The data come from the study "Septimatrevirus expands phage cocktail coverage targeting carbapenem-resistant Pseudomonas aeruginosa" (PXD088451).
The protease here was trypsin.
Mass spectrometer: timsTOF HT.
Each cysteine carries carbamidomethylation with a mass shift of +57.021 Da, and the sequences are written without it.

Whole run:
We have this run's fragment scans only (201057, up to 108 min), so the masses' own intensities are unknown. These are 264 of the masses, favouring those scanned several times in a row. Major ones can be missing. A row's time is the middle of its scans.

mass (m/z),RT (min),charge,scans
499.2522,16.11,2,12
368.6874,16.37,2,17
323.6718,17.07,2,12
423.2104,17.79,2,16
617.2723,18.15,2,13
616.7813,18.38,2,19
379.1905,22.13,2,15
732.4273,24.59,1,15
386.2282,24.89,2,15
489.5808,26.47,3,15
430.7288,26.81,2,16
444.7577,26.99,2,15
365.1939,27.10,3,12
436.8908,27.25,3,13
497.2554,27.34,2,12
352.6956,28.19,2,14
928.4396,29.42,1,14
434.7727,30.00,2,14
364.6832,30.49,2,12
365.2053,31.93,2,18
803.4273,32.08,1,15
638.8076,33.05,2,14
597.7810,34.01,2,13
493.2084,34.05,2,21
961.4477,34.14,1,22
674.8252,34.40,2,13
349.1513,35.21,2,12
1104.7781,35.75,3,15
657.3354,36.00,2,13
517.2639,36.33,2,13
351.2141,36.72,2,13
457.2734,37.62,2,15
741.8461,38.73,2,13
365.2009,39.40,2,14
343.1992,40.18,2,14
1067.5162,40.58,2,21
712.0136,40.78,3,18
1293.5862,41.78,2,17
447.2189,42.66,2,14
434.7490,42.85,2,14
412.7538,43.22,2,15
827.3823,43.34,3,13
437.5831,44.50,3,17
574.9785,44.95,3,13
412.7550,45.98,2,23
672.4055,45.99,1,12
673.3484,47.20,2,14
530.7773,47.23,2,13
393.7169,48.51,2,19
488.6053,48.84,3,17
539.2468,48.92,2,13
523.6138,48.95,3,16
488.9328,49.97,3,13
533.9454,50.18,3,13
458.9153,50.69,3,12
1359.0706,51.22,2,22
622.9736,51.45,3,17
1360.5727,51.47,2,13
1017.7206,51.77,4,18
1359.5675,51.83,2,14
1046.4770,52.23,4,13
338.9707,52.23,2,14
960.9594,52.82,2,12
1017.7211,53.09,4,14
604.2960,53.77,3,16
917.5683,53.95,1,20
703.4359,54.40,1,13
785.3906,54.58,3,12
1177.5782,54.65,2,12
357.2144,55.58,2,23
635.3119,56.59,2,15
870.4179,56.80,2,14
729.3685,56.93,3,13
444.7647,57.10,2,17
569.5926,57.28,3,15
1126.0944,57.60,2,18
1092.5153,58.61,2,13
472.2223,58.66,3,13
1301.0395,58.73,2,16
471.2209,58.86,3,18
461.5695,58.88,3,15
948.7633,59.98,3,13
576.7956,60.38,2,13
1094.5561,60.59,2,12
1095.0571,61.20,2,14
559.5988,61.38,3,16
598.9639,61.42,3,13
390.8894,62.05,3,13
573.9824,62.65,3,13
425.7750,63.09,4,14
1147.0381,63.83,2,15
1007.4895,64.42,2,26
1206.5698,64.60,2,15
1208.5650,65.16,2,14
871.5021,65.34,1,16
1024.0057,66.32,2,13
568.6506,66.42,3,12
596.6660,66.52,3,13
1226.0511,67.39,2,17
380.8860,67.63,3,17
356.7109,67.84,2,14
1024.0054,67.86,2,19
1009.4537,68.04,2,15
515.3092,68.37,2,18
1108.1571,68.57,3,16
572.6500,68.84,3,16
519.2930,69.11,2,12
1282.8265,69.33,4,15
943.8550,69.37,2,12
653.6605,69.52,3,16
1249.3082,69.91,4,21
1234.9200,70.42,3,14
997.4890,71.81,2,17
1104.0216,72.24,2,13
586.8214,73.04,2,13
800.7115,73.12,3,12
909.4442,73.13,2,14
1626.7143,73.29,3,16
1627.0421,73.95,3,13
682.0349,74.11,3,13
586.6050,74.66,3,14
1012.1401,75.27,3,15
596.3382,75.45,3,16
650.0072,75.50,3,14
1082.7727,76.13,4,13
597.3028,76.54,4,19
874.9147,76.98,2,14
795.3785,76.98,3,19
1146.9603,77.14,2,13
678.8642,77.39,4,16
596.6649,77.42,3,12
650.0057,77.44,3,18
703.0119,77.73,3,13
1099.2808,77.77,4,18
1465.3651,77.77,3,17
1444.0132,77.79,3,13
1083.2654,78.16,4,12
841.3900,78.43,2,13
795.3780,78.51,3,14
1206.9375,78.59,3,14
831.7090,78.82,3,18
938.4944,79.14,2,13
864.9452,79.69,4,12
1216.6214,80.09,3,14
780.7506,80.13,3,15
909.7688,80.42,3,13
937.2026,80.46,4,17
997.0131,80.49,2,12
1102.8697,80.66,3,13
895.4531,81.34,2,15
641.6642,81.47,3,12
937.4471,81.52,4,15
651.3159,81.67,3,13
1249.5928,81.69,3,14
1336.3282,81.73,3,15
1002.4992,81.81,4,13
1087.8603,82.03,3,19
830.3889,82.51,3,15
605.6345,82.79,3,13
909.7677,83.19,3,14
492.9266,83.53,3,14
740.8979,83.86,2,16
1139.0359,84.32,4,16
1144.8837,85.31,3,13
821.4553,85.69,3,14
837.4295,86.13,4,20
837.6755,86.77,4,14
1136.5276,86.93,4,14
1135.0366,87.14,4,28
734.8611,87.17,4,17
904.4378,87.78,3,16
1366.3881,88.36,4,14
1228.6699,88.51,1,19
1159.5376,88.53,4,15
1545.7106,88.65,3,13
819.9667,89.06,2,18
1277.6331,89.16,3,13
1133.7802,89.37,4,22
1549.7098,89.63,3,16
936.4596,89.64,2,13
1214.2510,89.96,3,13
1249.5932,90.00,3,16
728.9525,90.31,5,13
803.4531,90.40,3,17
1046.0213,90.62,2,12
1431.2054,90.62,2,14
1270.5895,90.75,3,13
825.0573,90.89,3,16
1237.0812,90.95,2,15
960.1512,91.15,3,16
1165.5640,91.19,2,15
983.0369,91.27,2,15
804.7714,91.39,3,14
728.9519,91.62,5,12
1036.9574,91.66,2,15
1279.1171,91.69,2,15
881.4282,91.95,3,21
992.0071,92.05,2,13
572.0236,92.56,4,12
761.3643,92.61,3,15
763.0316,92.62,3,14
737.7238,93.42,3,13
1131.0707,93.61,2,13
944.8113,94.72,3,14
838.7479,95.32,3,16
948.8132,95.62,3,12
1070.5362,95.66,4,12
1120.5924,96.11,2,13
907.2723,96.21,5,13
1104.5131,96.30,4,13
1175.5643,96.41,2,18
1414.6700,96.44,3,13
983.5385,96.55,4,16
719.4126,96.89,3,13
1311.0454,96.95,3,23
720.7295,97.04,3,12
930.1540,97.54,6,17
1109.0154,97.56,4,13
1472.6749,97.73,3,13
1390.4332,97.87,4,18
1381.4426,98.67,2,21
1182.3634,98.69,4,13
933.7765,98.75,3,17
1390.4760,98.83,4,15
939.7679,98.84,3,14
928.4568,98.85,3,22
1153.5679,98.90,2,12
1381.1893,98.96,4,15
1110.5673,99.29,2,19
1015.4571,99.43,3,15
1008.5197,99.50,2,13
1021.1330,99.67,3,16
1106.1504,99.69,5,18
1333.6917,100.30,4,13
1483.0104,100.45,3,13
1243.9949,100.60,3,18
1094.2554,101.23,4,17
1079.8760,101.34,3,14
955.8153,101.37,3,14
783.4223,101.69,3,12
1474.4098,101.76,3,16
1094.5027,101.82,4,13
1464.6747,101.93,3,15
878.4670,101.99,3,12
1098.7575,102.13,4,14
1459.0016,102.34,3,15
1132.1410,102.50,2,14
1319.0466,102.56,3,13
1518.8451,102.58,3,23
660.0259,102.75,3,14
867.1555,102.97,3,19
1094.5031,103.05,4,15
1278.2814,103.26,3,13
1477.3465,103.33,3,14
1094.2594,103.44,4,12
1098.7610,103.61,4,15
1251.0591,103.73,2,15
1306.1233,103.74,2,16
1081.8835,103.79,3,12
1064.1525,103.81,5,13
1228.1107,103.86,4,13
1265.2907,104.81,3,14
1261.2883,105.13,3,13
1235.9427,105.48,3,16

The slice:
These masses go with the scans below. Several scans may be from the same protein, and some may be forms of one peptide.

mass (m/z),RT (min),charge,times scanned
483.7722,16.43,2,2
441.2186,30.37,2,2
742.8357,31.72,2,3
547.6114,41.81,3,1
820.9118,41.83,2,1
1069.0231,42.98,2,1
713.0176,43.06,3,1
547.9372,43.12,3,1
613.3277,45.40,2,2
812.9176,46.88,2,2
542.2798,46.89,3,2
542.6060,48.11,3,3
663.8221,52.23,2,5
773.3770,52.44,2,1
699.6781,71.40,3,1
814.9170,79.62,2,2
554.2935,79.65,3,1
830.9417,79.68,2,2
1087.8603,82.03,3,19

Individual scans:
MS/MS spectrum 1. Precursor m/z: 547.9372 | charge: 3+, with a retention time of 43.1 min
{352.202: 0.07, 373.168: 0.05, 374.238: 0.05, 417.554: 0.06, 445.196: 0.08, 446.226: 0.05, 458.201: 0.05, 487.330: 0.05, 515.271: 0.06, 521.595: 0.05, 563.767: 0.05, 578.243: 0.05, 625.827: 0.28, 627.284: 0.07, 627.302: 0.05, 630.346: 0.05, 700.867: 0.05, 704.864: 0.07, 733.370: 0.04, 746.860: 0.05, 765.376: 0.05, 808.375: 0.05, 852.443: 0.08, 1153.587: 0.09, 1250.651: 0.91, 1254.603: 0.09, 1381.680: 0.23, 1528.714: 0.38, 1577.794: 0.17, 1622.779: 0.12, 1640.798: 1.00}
Top hit: LM[+15.9949]KPGSCN[+0.9840]SYILNK
Reliability: low, 50%
Runners-up: LMKP[+15.9949]GSCN[+0.9840]SYILNK (very low, 10%)
These differ only in where the modification sits.
Interpreted peaks (best match): y3 at 374.238, y4 at 487.330, y7 at 852.443, y11++ at 627.302, y12 at 1381.680, y13 at 1528.714, b10++ at 578.243

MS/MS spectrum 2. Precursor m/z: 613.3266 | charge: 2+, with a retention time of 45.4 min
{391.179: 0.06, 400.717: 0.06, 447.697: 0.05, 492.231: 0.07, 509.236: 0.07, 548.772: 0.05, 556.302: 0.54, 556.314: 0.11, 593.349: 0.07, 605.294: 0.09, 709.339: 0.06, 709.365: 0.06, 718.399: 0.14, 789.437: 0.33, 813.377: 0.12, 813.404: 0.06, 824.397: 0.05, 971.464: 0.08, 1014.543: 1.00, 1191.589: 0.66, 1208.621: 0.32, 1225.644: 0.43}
Top hit: NPPQAILTEDK
Reliability: very high, 98%
Interpreted peaks: y3 at 391.179, y4 at 492.231, y6 at 718.399, y7 at 789.437, y9 at 1014.543, y10++ at 556.302, parent at 1225.644

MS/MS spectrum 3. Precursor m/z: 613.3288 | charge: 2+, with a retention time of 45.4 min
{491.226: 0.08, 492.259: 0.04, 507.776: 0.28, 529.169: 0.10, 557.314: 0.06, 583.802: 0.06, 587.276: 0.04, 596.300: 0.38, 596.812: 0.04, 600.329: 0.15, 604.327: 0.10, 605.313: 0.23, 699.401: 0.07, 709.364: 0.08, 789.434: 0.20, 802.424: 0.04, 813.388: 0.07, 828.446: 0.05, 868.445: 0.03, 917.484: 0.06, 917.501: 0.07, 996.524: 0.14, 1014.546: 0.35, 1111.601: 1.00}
Top hit: NPPQAILTEDK
Reliability: high, 95%
Interpreted peaks: y5 at 605.313, y7 at 789.434, y8 at 917.501, y9 at 1014.546, y9++ at 507.776, y10 at 1111.601, b5-NH3 at 491.226

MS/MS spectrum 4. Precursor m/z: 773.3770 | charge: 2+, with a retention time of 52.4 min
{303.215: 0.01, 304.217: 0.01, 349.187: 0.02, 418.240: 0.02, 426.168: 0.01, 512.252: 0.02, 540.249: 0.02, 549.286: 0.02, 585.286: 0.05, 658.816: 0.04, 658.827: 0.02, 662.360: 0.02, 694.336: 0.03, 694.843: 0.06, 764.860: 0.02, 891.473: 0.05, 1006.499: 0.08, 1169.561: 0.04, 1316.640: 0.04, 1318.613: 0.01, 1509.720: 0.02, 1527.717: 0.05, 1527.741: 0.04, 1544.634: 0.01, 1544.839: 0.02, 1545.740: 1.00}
Top hit: GTAFYDTQIMDKR
Reliability: very high, 99%
Interpreted peaks: y2 at 303.215, y3 at 418.240, y4 at 549.286, y5 at 662.360, y7 at 891.473, y8 at 1006.499, y9 at 1169.561, y9++ at 585.286, y10 at 1316.640, y10++ at 658.816, y11++ at 694.336, b5 at 540.249, a5 at 512.252, parent-NH3++ at 764.860, parent at 1545.740, int FYD at 426.168

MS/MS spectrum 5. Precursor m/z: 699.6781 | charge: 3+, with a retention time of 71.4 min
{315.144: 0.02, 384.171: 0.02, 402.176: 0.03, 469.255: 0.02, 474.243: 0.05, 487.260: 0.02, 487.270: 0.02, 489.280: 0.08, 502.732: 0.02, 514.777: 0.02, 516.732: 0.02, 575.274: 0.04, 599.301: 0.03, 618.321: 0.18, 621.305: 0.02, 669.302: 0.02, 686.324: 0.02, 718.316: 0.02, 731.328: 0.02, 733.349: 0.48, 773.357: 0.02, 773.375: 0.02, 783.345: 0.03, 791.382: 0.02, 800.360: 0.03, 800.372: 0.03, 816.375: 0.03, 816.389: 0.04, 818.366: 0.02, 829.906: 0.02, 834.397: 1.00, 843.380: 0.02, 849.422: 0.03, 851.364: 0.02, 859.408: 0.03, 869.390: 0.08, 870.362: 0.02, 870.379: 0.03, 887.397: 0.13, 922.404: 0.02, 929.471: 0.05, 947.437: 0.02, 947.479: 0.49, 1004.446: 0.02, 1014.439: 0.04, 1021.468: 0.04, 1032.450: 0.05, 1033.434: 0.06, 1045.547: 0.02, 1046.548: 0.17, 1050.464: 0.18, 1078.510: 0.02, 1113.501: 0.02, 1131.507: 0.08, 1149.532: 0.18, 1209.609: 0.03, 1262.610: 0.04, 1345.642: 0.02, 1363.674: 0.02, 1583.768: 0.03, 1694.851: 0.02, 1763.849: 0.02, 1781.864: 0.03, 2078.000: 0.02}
Top hit: no peptide assigned

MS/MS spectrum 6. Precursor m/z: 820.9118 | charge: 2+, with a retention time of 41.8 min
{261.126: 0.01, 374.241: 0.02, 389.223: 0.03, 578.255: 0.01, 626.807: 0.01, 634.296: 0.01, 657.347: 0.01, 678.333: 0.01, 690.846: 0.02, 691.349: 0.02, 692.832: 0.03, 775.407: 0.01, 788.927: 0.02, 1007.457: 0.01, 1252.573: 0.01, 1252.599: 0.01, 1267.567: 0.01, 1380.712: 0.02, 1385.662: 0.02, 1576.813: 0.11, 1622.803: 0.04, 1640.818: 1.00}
Top hit: LM[+15.9949]KPGSCNSYILNK
Reliability: high, 90%
Interpreted peaks: y3 at 374.241, y11 at 1252.599, y11++ at 626.807, y12 at 1380.712, b2 at 261.126, b3 at 389.223, b11 at 1267.567, b11++ at 634.296, b12++ at 690.846, parent at 1640.818, b12++ isotope at 691.349

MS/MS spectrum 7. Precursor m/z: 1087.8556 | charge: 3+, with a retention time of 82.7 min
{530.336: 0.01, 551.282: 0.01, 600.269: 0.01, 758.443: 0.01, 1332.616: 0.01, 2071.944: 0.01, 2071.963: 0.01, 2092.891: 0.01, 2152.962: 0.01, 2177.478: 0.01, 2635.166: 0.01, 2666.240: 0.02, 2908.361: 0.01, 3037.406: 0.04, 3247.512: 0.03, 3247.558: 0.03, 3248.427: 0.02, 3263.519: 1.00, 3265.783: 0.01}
Top hit: unassigned

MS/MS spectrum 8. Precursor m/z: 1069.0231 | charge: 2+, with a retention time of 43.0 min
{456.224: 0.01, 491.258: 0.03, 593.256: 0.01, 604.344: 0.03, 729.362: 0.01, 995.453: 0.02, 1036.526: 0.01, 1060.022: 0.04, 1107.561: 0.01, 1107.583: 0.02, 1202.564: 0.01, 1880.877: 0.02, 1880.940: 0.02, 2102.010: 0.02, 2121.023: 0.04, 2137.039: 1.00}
Top hit: QQQATATETAATTTEIGATSR
Reliability: high, 90%
Interpreted peaks: y5 at 491.258, y6 at 604.344, y10 at 1036.526, y11 at 1107.561, y19 at 1880.940, b4 at 456.224, b7 at 729.362, b12 at 1202.564, parent-H2O++ at 1060.022, parent at 2137.039

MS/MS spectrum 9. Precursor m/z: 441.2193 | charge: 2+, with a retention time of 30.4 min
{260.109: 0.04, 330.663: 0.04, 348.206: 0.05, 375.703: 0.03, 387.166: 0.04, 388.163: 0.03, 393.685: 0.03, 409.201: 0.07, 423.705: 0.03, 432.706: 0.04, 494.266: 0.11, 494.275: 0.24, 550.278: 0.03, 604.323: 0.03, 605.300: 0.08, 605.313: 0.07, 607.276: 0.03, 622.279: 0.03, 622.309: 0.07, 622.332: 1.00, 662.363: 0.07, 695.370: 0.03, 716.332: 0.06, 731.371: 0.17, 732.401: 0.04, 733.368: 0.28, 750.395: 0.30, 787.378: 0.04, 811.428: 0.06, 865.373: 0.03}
Top hit: MQQFATR
Reliability: high, 85%
Interpreted peaks: y4 at 494.275, y5 at 622.332, y6 at 750.395, y6++ at 375.703, b2 at 260.109, b3 at 388.163, y5-H2O at 604.323, y5-NH3 at 605.300, y6-NH3 at 733.368, parent-NH3++ at 432.706

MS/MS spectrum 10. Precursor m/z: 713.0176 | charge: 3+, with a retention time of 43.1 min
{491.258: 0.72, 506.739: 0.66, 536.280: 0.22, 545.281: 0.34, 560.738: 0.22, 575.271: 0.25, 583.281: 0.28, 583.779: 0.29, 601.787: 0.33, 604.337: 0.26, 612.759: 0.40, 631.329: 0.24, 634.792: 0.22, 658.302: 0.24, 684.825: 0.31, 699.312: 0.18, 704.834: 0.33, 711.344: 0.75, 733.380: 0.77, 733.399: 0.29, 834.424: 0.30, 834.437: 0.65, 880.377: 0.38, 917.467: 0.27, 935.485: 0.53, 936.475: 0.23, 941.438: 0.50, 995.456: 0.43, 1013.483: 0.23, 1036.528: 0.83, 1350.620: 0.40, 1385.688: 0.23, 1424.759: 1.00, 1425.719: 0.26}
The same neutral mass as scan 8, at another charge and at about the same time. Shared peaks include scan 8's y5, y6 and y10.
Top hit: QQQATATETAATTTEIGATSR
Reliability: high, 90%
Interpreted peaks: y5 at 491.258, y6 at 604.337, y7 at 733.380, y8 at 834.437, y9 at 935.485, y10 at 1036.528, y9-H2O at 917.467, y11-H2O++ at 545.281, y13-H2O++ at 631.329, b7-H2O at 711.344, b9-H2O at 941.438

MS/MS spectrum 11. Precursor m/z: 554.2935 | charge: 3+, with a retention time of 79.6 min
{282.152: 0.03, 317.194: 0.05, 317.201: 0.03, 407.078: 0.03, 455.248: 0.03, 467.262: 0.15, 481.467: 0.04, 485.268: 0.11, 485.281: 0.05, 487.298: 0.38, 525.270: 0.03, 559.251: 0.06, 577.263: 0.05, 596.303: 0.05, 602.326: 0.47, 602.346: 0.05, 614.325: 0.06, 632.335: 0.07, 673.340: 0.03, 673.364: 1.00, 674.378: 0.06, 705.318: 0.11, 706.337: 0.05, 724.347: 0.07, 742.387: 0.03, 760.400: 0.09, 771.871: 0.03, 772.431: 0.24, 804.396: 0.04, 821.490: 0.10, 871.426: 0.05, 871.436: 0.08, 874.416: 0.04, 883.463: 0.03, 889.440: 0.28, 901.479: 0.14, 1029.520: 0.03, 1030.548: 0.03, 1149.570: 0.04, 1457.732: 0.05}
Top hit: AIQTAFQEVADGLAAR
Reliability: very high, 99%
Interpreted peaks: y3 at 317.194, y5 at 487.298, y6 at 602.326, y7 at 673.364, y8 at 772.431, y9 at 901.479, y10 at 1029.520, b5 at 485.268, b6 at 632.335, b7 at 760.400, b8 at 889.440, y9-H2O at 883.463, b5-H2O at 467.262, b6-H2O at 614.325, b7-H2O at 742.387, b8-H2O at 871.426

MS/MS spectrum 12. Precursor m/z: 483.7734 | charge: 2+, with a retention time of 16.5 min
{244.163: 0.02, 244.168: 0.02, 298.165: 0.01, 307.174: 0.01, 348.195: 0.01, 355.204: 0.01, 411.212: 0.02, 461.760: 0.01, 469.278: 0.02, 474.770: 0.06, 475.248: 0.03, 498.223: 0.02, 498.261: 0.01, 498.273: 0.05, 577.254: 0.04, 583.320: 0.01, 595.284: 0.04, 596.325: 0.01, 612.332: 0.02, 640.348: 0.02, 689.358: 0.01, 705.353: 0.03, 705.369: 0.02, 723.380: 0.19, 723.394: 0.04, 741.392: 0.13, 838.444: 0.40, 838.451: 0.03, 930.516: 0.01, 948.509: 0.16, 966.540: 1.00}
Top hit: KPTGNPQPK
Reliability: very high, 99%
Interpreted peaks: y2 at 244.168, y4 at 469.278, y5 at 583.320, y6 at 640.348, y7 at 741.392, y8 at 838.444, b5 at 498.273, b6++ at 298.165, b7 at 723.380, y3-NH3 at 355.204, y8-NH3++ at 411.212, b7-H2O at 705.369, parent-H2O++ at 474.770, parent at 966.540, int PTGNPQ at 595.284

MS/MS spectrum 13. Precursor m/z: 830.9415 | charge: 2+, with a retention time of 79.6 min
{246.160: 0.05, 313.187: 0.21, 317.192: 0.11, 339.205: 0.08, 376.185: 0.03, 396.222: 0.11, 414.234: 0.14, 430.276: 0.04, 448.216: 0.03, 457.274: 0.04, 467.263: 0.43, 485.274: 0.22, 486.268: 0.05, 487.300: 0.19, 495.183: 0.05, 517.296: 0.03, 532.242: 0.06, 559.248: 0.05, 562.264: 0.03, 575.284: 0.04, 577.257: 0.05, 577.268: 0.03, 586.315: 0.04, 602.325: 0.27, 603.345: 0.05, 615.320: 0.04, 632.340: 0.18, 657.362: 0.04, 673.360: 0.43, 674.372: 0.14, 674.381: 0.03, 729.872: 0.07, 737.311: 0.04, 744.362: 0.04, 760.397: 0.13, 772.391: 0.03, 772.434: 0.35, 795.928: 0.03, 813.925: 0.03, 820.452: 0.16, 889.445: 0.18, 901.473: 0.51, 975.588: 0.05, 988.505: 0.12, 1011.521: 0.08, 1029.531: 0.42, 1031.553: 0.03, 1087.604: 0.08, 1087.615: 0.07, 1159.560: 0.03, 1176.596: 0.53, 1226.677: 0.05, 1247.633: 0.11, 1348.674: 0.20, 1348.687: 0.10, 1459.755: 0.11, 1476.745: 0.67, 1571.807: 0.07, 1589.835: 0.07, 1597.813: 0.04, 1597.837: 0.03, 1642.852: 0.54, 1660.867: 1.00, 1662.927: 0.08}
Same neutral mass as scan 11, at another charge and at about the same time. The peaks in common include that scan's b8, y3, y5, y6, y7, y8, y9 and y10.
Top hit: AIQTAFQEVADGLAAR
Reliability: very high, 99%
Interpreted peaks: y2 at 246.160, y3 at 317.192, y4 at 430.276, y5 at 487.300, y6 at 602.325, y7 at 673.360, y8 at 772.434, y9 at 901.473, y10 at 1029.531, y11 at 1176.596, y12 at 1247.633, y13 at 1348.687, y14 at 1476.745, y15 at 1589.835, b3 at 313.187, b4 at 414.234, b5 at 485.274, b6 at 632.340, b7 at 760.397, b8 at 889.445, b9 at 988.505, y10-H2O at 1011.521, y11-NH3 at 1159.560, y14-H2O++ at 729.872, y15-H2O at 1571.807, b4-H2O at 396.222, b5-H2O at 467.263, b6-NH3 at 615.320, a5 at 457.274, parent at 1660.867, int QTAF at 448.216

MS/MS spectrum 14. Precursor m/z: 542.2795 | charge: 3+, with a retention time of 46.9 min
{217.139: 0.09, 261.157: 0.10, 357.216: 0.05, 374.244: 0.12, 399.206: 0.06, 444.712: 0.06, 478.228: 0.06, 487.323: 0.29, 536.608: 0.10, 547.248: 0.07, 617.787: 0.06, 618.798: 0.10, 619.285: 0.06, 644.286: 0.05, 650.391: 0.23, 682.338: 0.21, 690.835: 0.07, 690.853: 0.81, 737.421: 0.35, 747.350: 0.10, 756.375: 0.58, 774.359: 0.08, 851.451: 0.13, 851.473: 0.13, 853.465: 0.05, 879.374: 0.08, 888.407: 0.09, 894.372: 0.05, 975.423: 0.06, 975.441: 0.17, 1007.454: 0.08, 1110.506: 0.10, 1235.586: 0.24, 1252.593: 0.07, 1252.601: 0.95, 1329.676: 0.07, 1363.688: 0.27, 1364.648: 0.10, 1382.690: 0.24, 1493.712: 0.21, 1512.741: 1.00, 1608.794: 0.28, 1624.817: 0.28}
Top hit: LMKPGSCNSYILNK
Reliability: very high, 99%
Interpreted peaks: y2 at 261.157, y3 at 374.244, y4 at 487.323, y5 at 650.391, y6 at 737.421, y7 at 851.473, y11 at 1252.601, y12++ at 690.853, y13++ at 756.375, b7 at 774.359, b8 at 888.407, b8++ at 444.712, b9 at 975.441, b12 at 1364.648, y3-NH3 at 357.216, y11-NH3 at 1235.586, y12-NH3 at 1363.688, y12-NH3++ at 682.338, y13-H2O at 1493.712, b11-NH3++ at 617.787, a2 at 217.139, parent-NH3+++ at 536.608, parent at 1624.817, int NSYI at 478.228

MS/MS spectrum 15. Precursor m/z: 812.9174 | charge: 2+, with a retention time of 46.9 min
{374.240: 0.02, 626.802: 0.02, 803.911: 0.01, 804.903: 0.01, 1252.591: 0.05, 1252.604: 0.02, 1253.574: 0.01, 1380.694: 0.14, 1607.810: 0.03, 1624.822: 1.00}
Compared with scan 6, this peptide measures about 15.99 Da lighter. Shared peaks include scan 6's y3, y11, y11++ and y12.
Top hit: LMKPGSCNSYILNK
Reliability: low, 60%
Interpreted peaks: y3 at 374.240, y11 at 1252.604, y11++ at 626.802, y12 at 1380.694, parent-H2O++ at 803.911, parent at 1624.822

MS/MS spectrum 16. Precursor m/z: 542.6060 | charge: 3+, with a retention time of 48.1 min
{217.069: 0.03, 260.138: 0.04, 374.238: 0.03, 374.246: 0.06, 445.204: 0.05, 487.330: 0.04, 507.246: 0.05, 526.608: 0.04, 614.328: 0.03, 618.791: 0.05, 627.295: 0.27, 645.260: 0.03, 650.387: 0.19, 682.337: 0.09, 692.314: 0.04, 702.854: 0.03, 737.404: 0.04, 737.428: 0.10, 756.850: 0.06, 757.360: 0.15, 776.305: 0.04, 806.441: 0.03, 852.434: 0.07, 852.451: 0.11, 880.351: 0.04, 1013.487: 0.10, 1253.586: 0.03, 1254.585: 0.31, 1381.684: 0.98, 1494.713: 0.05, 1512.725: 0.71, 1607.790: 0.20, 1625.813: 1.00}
Compared with scan 14, the neutral mass is about 0.98 Da heavier. Shared peaks include scan 14's y3, y4, y5 and y6. Shifted by that mass, divided by the ion's charge: scan 14's b8++ to 445.204, y7 to 852.451, y11 to 1253.586, y13++ to 756.850.
Top hit: LMKPGSCN[+0.9840]SYILNK
Reliability: very high, 99%
Interpreted peaks: y3 at 374.238, y4 at 487.330, y5 at 650.387, y6 at 737.428, y7 at 852.451, y11 at 1253.586, y11++ at 627.295, y12 at 1381.684, y13 at 1512.725, y13++ at 756.850, b6 at 614.328, b8++ at 445.204, y11-NH3++ at 618.791, y12-H2O++ at 682.337, y13-H2O at 1494.713, parent at 1625.813

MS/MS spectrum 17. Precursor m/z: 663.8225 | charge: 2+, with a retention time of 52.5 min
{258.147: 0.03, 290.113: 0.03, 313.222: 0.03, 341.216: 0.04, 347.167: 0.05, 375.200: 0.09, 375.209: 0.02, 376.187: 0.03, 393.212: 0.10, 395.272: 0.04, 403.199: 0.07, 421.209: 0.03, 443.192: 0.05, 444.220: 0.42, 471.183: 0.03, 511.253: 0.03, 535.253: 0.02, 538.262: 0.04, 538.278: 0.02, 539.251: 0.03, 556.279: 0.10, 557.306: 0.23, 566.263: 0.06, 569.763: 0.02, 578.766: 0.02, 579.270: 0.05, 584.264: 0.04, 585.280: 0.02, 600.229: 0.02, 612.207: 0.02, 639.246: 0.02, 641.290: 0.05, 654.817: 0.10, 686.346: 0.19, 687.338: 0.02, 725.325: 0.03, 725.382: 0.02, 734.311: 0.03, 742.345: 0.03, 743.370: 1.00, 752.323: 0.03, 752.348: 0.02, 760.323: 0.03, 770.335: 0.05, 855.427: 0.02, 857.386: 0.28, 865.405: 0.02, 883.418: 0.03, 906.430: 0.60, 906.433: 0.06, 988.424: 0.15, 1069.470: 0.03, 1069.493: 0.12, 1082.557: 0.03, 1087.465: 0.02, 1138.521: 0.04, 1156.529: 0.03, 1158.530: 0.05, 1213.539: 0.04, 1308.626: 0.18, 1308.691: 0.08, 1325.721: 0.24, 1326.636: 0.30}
Top hit: LGSYYGELPGDR
Reliability: very high, 99%
Interpreted peaks: y3 at 347.167, y4 at 444.220, y5 at 557.306, y6 at 686.346, y7 at 743.370, y8 at 906.430, y9 at 1069.493, y9++ at 535.253, y10 at 1156.529, y10++ at 578.766, y11 at 1213.539, b3 at 258.147, b4 at 421.209, b5 at 584.264, b6 at 641.290, b7 at 770.335, b8 at 883.418, y10-H2O at 1138.521, y10-H2O++ at 569.763, b4-H2O at 403.199, b5-H2O at 566.263, b7-H2O at 752.323, b8-H2O at 865.405, a4 at 393.212, a5 at 556.279, a7 at 742.345, a8 at 855.427, parent-H2O++ at 654.817, parent at 1326.636

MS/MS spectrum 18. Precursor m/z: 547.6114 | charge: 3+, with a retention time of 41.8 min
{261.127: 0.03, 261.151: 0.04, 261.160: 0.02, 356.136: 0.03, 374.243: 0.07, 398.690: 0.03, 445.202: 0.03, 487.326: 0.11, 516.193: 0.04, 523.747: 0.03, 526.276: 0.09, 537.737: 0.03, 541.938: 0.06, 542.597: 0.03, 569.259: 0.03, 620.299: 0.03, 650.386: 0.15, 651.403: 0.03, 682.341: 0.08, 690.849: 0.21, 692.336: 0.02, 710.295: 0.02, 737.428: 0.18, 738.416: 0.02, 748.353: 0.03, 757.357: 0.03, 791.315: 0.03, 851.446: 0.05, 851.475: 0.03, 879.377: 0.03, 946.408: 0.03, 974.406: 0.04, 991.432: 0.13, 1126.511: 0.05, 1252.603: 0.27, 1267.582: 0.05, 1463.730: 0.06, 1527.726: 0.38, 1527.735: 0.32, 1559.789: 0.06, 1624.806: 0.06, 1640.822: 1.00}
Same neutral mass as scan 6, in a different charge state and at about the same time. The peaks in common include that scan's b2, b11, b12++, y3 and y11.
Top hit: LM[+15.9949]KPGSCNSYILNK
Reliability: very high, 99%
Interpreted peaks: y2 at 261.160, y3 at 374.243, y4 at 487.326, y5 at 650.386, y6 at 737.428, y7 at 851.475, y11 at 1252.603, y13 at 1527.726, b2 at 261.127, b9 at 991.432, b11 at 1267.582, b12++ at 690.849, y12-NH3++ at 682.341, y13-CH4SO at 1463.730, b5-NH3 at 526.276, b9-NH3 at 974.406, parent-NH3+++ at 541.938, parent at 1640.822

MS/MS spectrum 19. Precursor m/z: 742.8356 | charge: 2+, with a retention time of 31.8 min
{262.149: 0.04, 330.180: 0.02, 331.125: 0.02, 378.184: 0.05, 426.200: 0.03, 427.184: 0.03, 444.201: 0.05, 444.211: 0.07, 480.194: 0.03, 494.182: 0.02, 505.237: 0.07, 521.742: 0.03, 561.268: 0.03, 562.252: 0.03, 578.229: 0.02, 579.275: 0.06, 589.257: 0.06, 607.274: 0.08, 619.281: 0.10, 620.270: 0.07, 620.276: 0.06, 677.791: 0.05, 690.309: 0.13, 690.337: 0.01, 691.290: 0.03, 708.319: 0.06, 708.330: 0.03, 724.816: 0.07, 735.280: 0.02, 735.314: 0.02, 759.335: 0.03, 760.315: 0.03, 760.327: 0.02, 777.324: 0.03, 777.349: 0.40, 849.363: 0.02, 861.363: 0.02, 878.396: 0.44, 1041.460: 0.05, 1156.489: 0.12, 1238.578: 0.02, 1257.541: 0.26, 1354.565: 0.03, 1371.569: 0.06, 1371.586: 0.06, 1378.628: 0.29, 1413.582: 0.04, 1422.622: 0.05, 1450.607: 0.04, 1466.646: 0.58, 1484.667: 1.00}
Top hit: LNTDYTSANQDSR
Reliability: very high, 99%
Interpreted peaks: y2 at 262.149, y4 at 505.237, y5 at 619.281, y6 at 690.309, y7 at 777.349, y8 at 878.396, y9 at 1041.460, y10 at 1156.489, y11 at 1257.541, y12 at 1371.569, b4 at 444.211, b5 at 607.274, b6 at 708.319, y7-H2O at 759.335, y7-NH3 at 760.327, y8-NH3 at 861.363, y11-H2O++ at 620.270, y12-NH3 at 1354.565, b4-H2O at 426.200, b4-NH3 at 427.184, b5-H2O at 589.257, b6-NH3 at 691.290, b8-NH3 at 849.363, a5 at 579.275, parent at 1484.667, int NTD at 331.125

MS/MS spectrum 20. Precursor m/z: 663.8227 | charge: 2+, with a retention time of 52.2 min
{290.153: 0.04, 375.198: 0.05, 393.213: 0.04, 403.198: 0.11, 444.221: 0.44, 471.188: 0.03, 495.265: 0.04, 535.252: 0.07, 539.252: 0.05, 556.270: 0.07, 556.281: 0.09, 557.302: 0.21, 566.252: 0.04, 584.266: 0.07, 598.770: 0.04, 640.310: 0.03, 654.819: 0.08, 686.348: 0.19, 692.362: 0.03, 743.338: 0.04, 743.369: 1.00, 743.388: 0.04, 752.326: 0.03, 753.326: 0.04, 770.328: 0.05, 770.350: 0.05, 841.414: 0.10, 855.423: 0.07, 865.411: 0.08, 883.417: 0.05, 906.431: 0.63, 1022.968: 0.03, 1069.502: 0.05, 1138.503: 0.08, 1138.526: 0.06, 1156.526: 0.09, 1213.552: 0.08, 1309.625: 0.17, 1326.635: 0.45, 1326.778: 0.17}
The same precursor as scan 17 and at about the same time. The peaks in common include that scan's y5, y6, y7, y8, y9, y9++, y10 and y11.
Top hit: LGSYYGELPGDR
Reliability: very high, 99%
Interpreted peaks: y4 at 444.221, y5 at 557.302, y6 at 686.348, y7 at 743.369, y8 at 906.431, y9 at 1069.502, y9++ at 535.252, y10 at 1156.526, y11 at 1213.552, b5 at 584.266, b7 at 770.328, b8 at 883.417, y10-H2O at 1138.526, y11-NH3++ at 598.770, b4-H2O at 403.198, b5-H2O at 566.252, b7-H2O at 752.326, b8-H2O at 865.411, a5 at 556.281, a8 at 855.423, parent-H2O++ at 654.819, parent at 1326.635, int GSYY at 471.188

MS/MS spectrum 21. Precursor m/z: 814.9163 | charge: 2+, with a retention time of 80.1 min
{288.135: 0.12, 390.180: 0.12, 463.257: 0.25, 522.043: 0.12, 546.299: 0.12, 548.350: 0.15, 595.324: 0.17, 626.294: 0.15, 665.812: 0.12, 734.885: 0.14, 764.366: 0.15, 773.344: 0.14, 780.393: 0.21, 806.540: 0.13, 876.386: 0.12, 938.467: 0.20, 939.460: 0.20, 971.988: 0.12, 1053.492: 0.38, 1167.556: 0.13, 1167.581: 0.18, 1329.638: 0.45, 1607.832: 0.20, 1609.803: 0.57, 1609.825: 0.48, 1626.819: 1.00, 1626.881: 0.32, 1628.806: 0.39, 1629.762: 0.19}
Top hit: SLVYLDGTELDFTR
Reliability: high, 90%
Interpreted peaks: y6 at 780.393, y8 at 938.467, y9 at 1053.492, y11 at 1329.638, b4 at 463.257

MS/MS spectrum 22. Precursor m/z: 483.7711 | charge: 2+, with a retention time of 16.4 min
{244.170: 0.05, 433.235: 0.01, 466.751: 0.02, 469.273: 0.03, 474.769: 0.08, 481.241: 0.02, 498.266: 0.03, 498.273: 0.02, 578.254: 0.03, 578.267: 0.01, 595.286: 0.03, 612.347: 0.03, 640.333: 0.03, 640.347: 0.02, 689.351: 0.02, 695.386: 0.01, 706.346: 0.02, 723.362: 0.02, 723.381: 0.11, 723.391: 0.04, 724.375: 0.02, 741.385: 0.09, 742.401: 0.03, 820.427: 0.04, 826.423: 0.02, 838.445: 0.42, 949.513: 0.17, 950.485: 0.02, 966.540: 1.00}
Same precursor as scan 12 and at about the same time. The peaks in common include scan 12's b5, b7, y2, y4, y6, y7 and y8.
Top hit: KPTGNPQPK
Reliability: very high, 99%
Interpreted peaks: y2 at 244.170, y4 at 469.273, y6 at 640.347, y7 at 741.385, y8 at 838.445, b5 at 498.266, b7 at 723.381, b8 at 820.427, y7-NH3 at 724.375, b5-NH3 at 481.241, b7-NH3 at 706.346, a7 at 695.386, parent-H2O++ at 474.769, parent at 966.540, int PTGNPQ at 595.286

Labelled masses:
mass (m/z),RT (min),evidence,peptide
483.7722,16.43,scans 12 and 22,KPTGNPQPK
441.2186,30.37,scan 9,MQQFATR
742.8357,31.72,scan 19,LNTDYTSANQDSR
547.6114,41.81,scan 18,LM[+15.9949]KPGSCNSYILNK
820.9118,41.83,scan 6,LM[+15.9949]KPGSCNSYILNK
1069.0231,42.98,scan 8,QQQATATETAATTTEIGATSR
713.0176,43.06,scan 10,QQQATATETAATTTEIGATSR
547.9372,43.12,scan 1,LM[+15.9949]KPGSCN[+0.9840]SYILNK (uncertain)
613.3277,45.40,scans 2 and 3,NPPQAILTEDK
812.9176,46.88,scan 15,LMKPGSCNSYILNK (uncertain)
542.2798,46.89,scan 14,LMKPGSCNSYILNK
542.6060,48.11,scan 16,LMKPGSCN[+0.9840]SYILNK
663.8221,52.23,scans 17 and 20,LGSYYGELPGDR
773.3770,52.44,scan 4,GTAFYDTQIMDKR
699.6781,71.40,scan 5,not assigned
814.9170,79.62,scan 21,SLVYLDGTELDFTR
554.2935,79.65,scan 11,AIQTAFQEVADGLAAR
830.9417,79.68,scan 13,AIQTAFQEVADGLAAR
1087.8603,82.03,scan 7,not assigned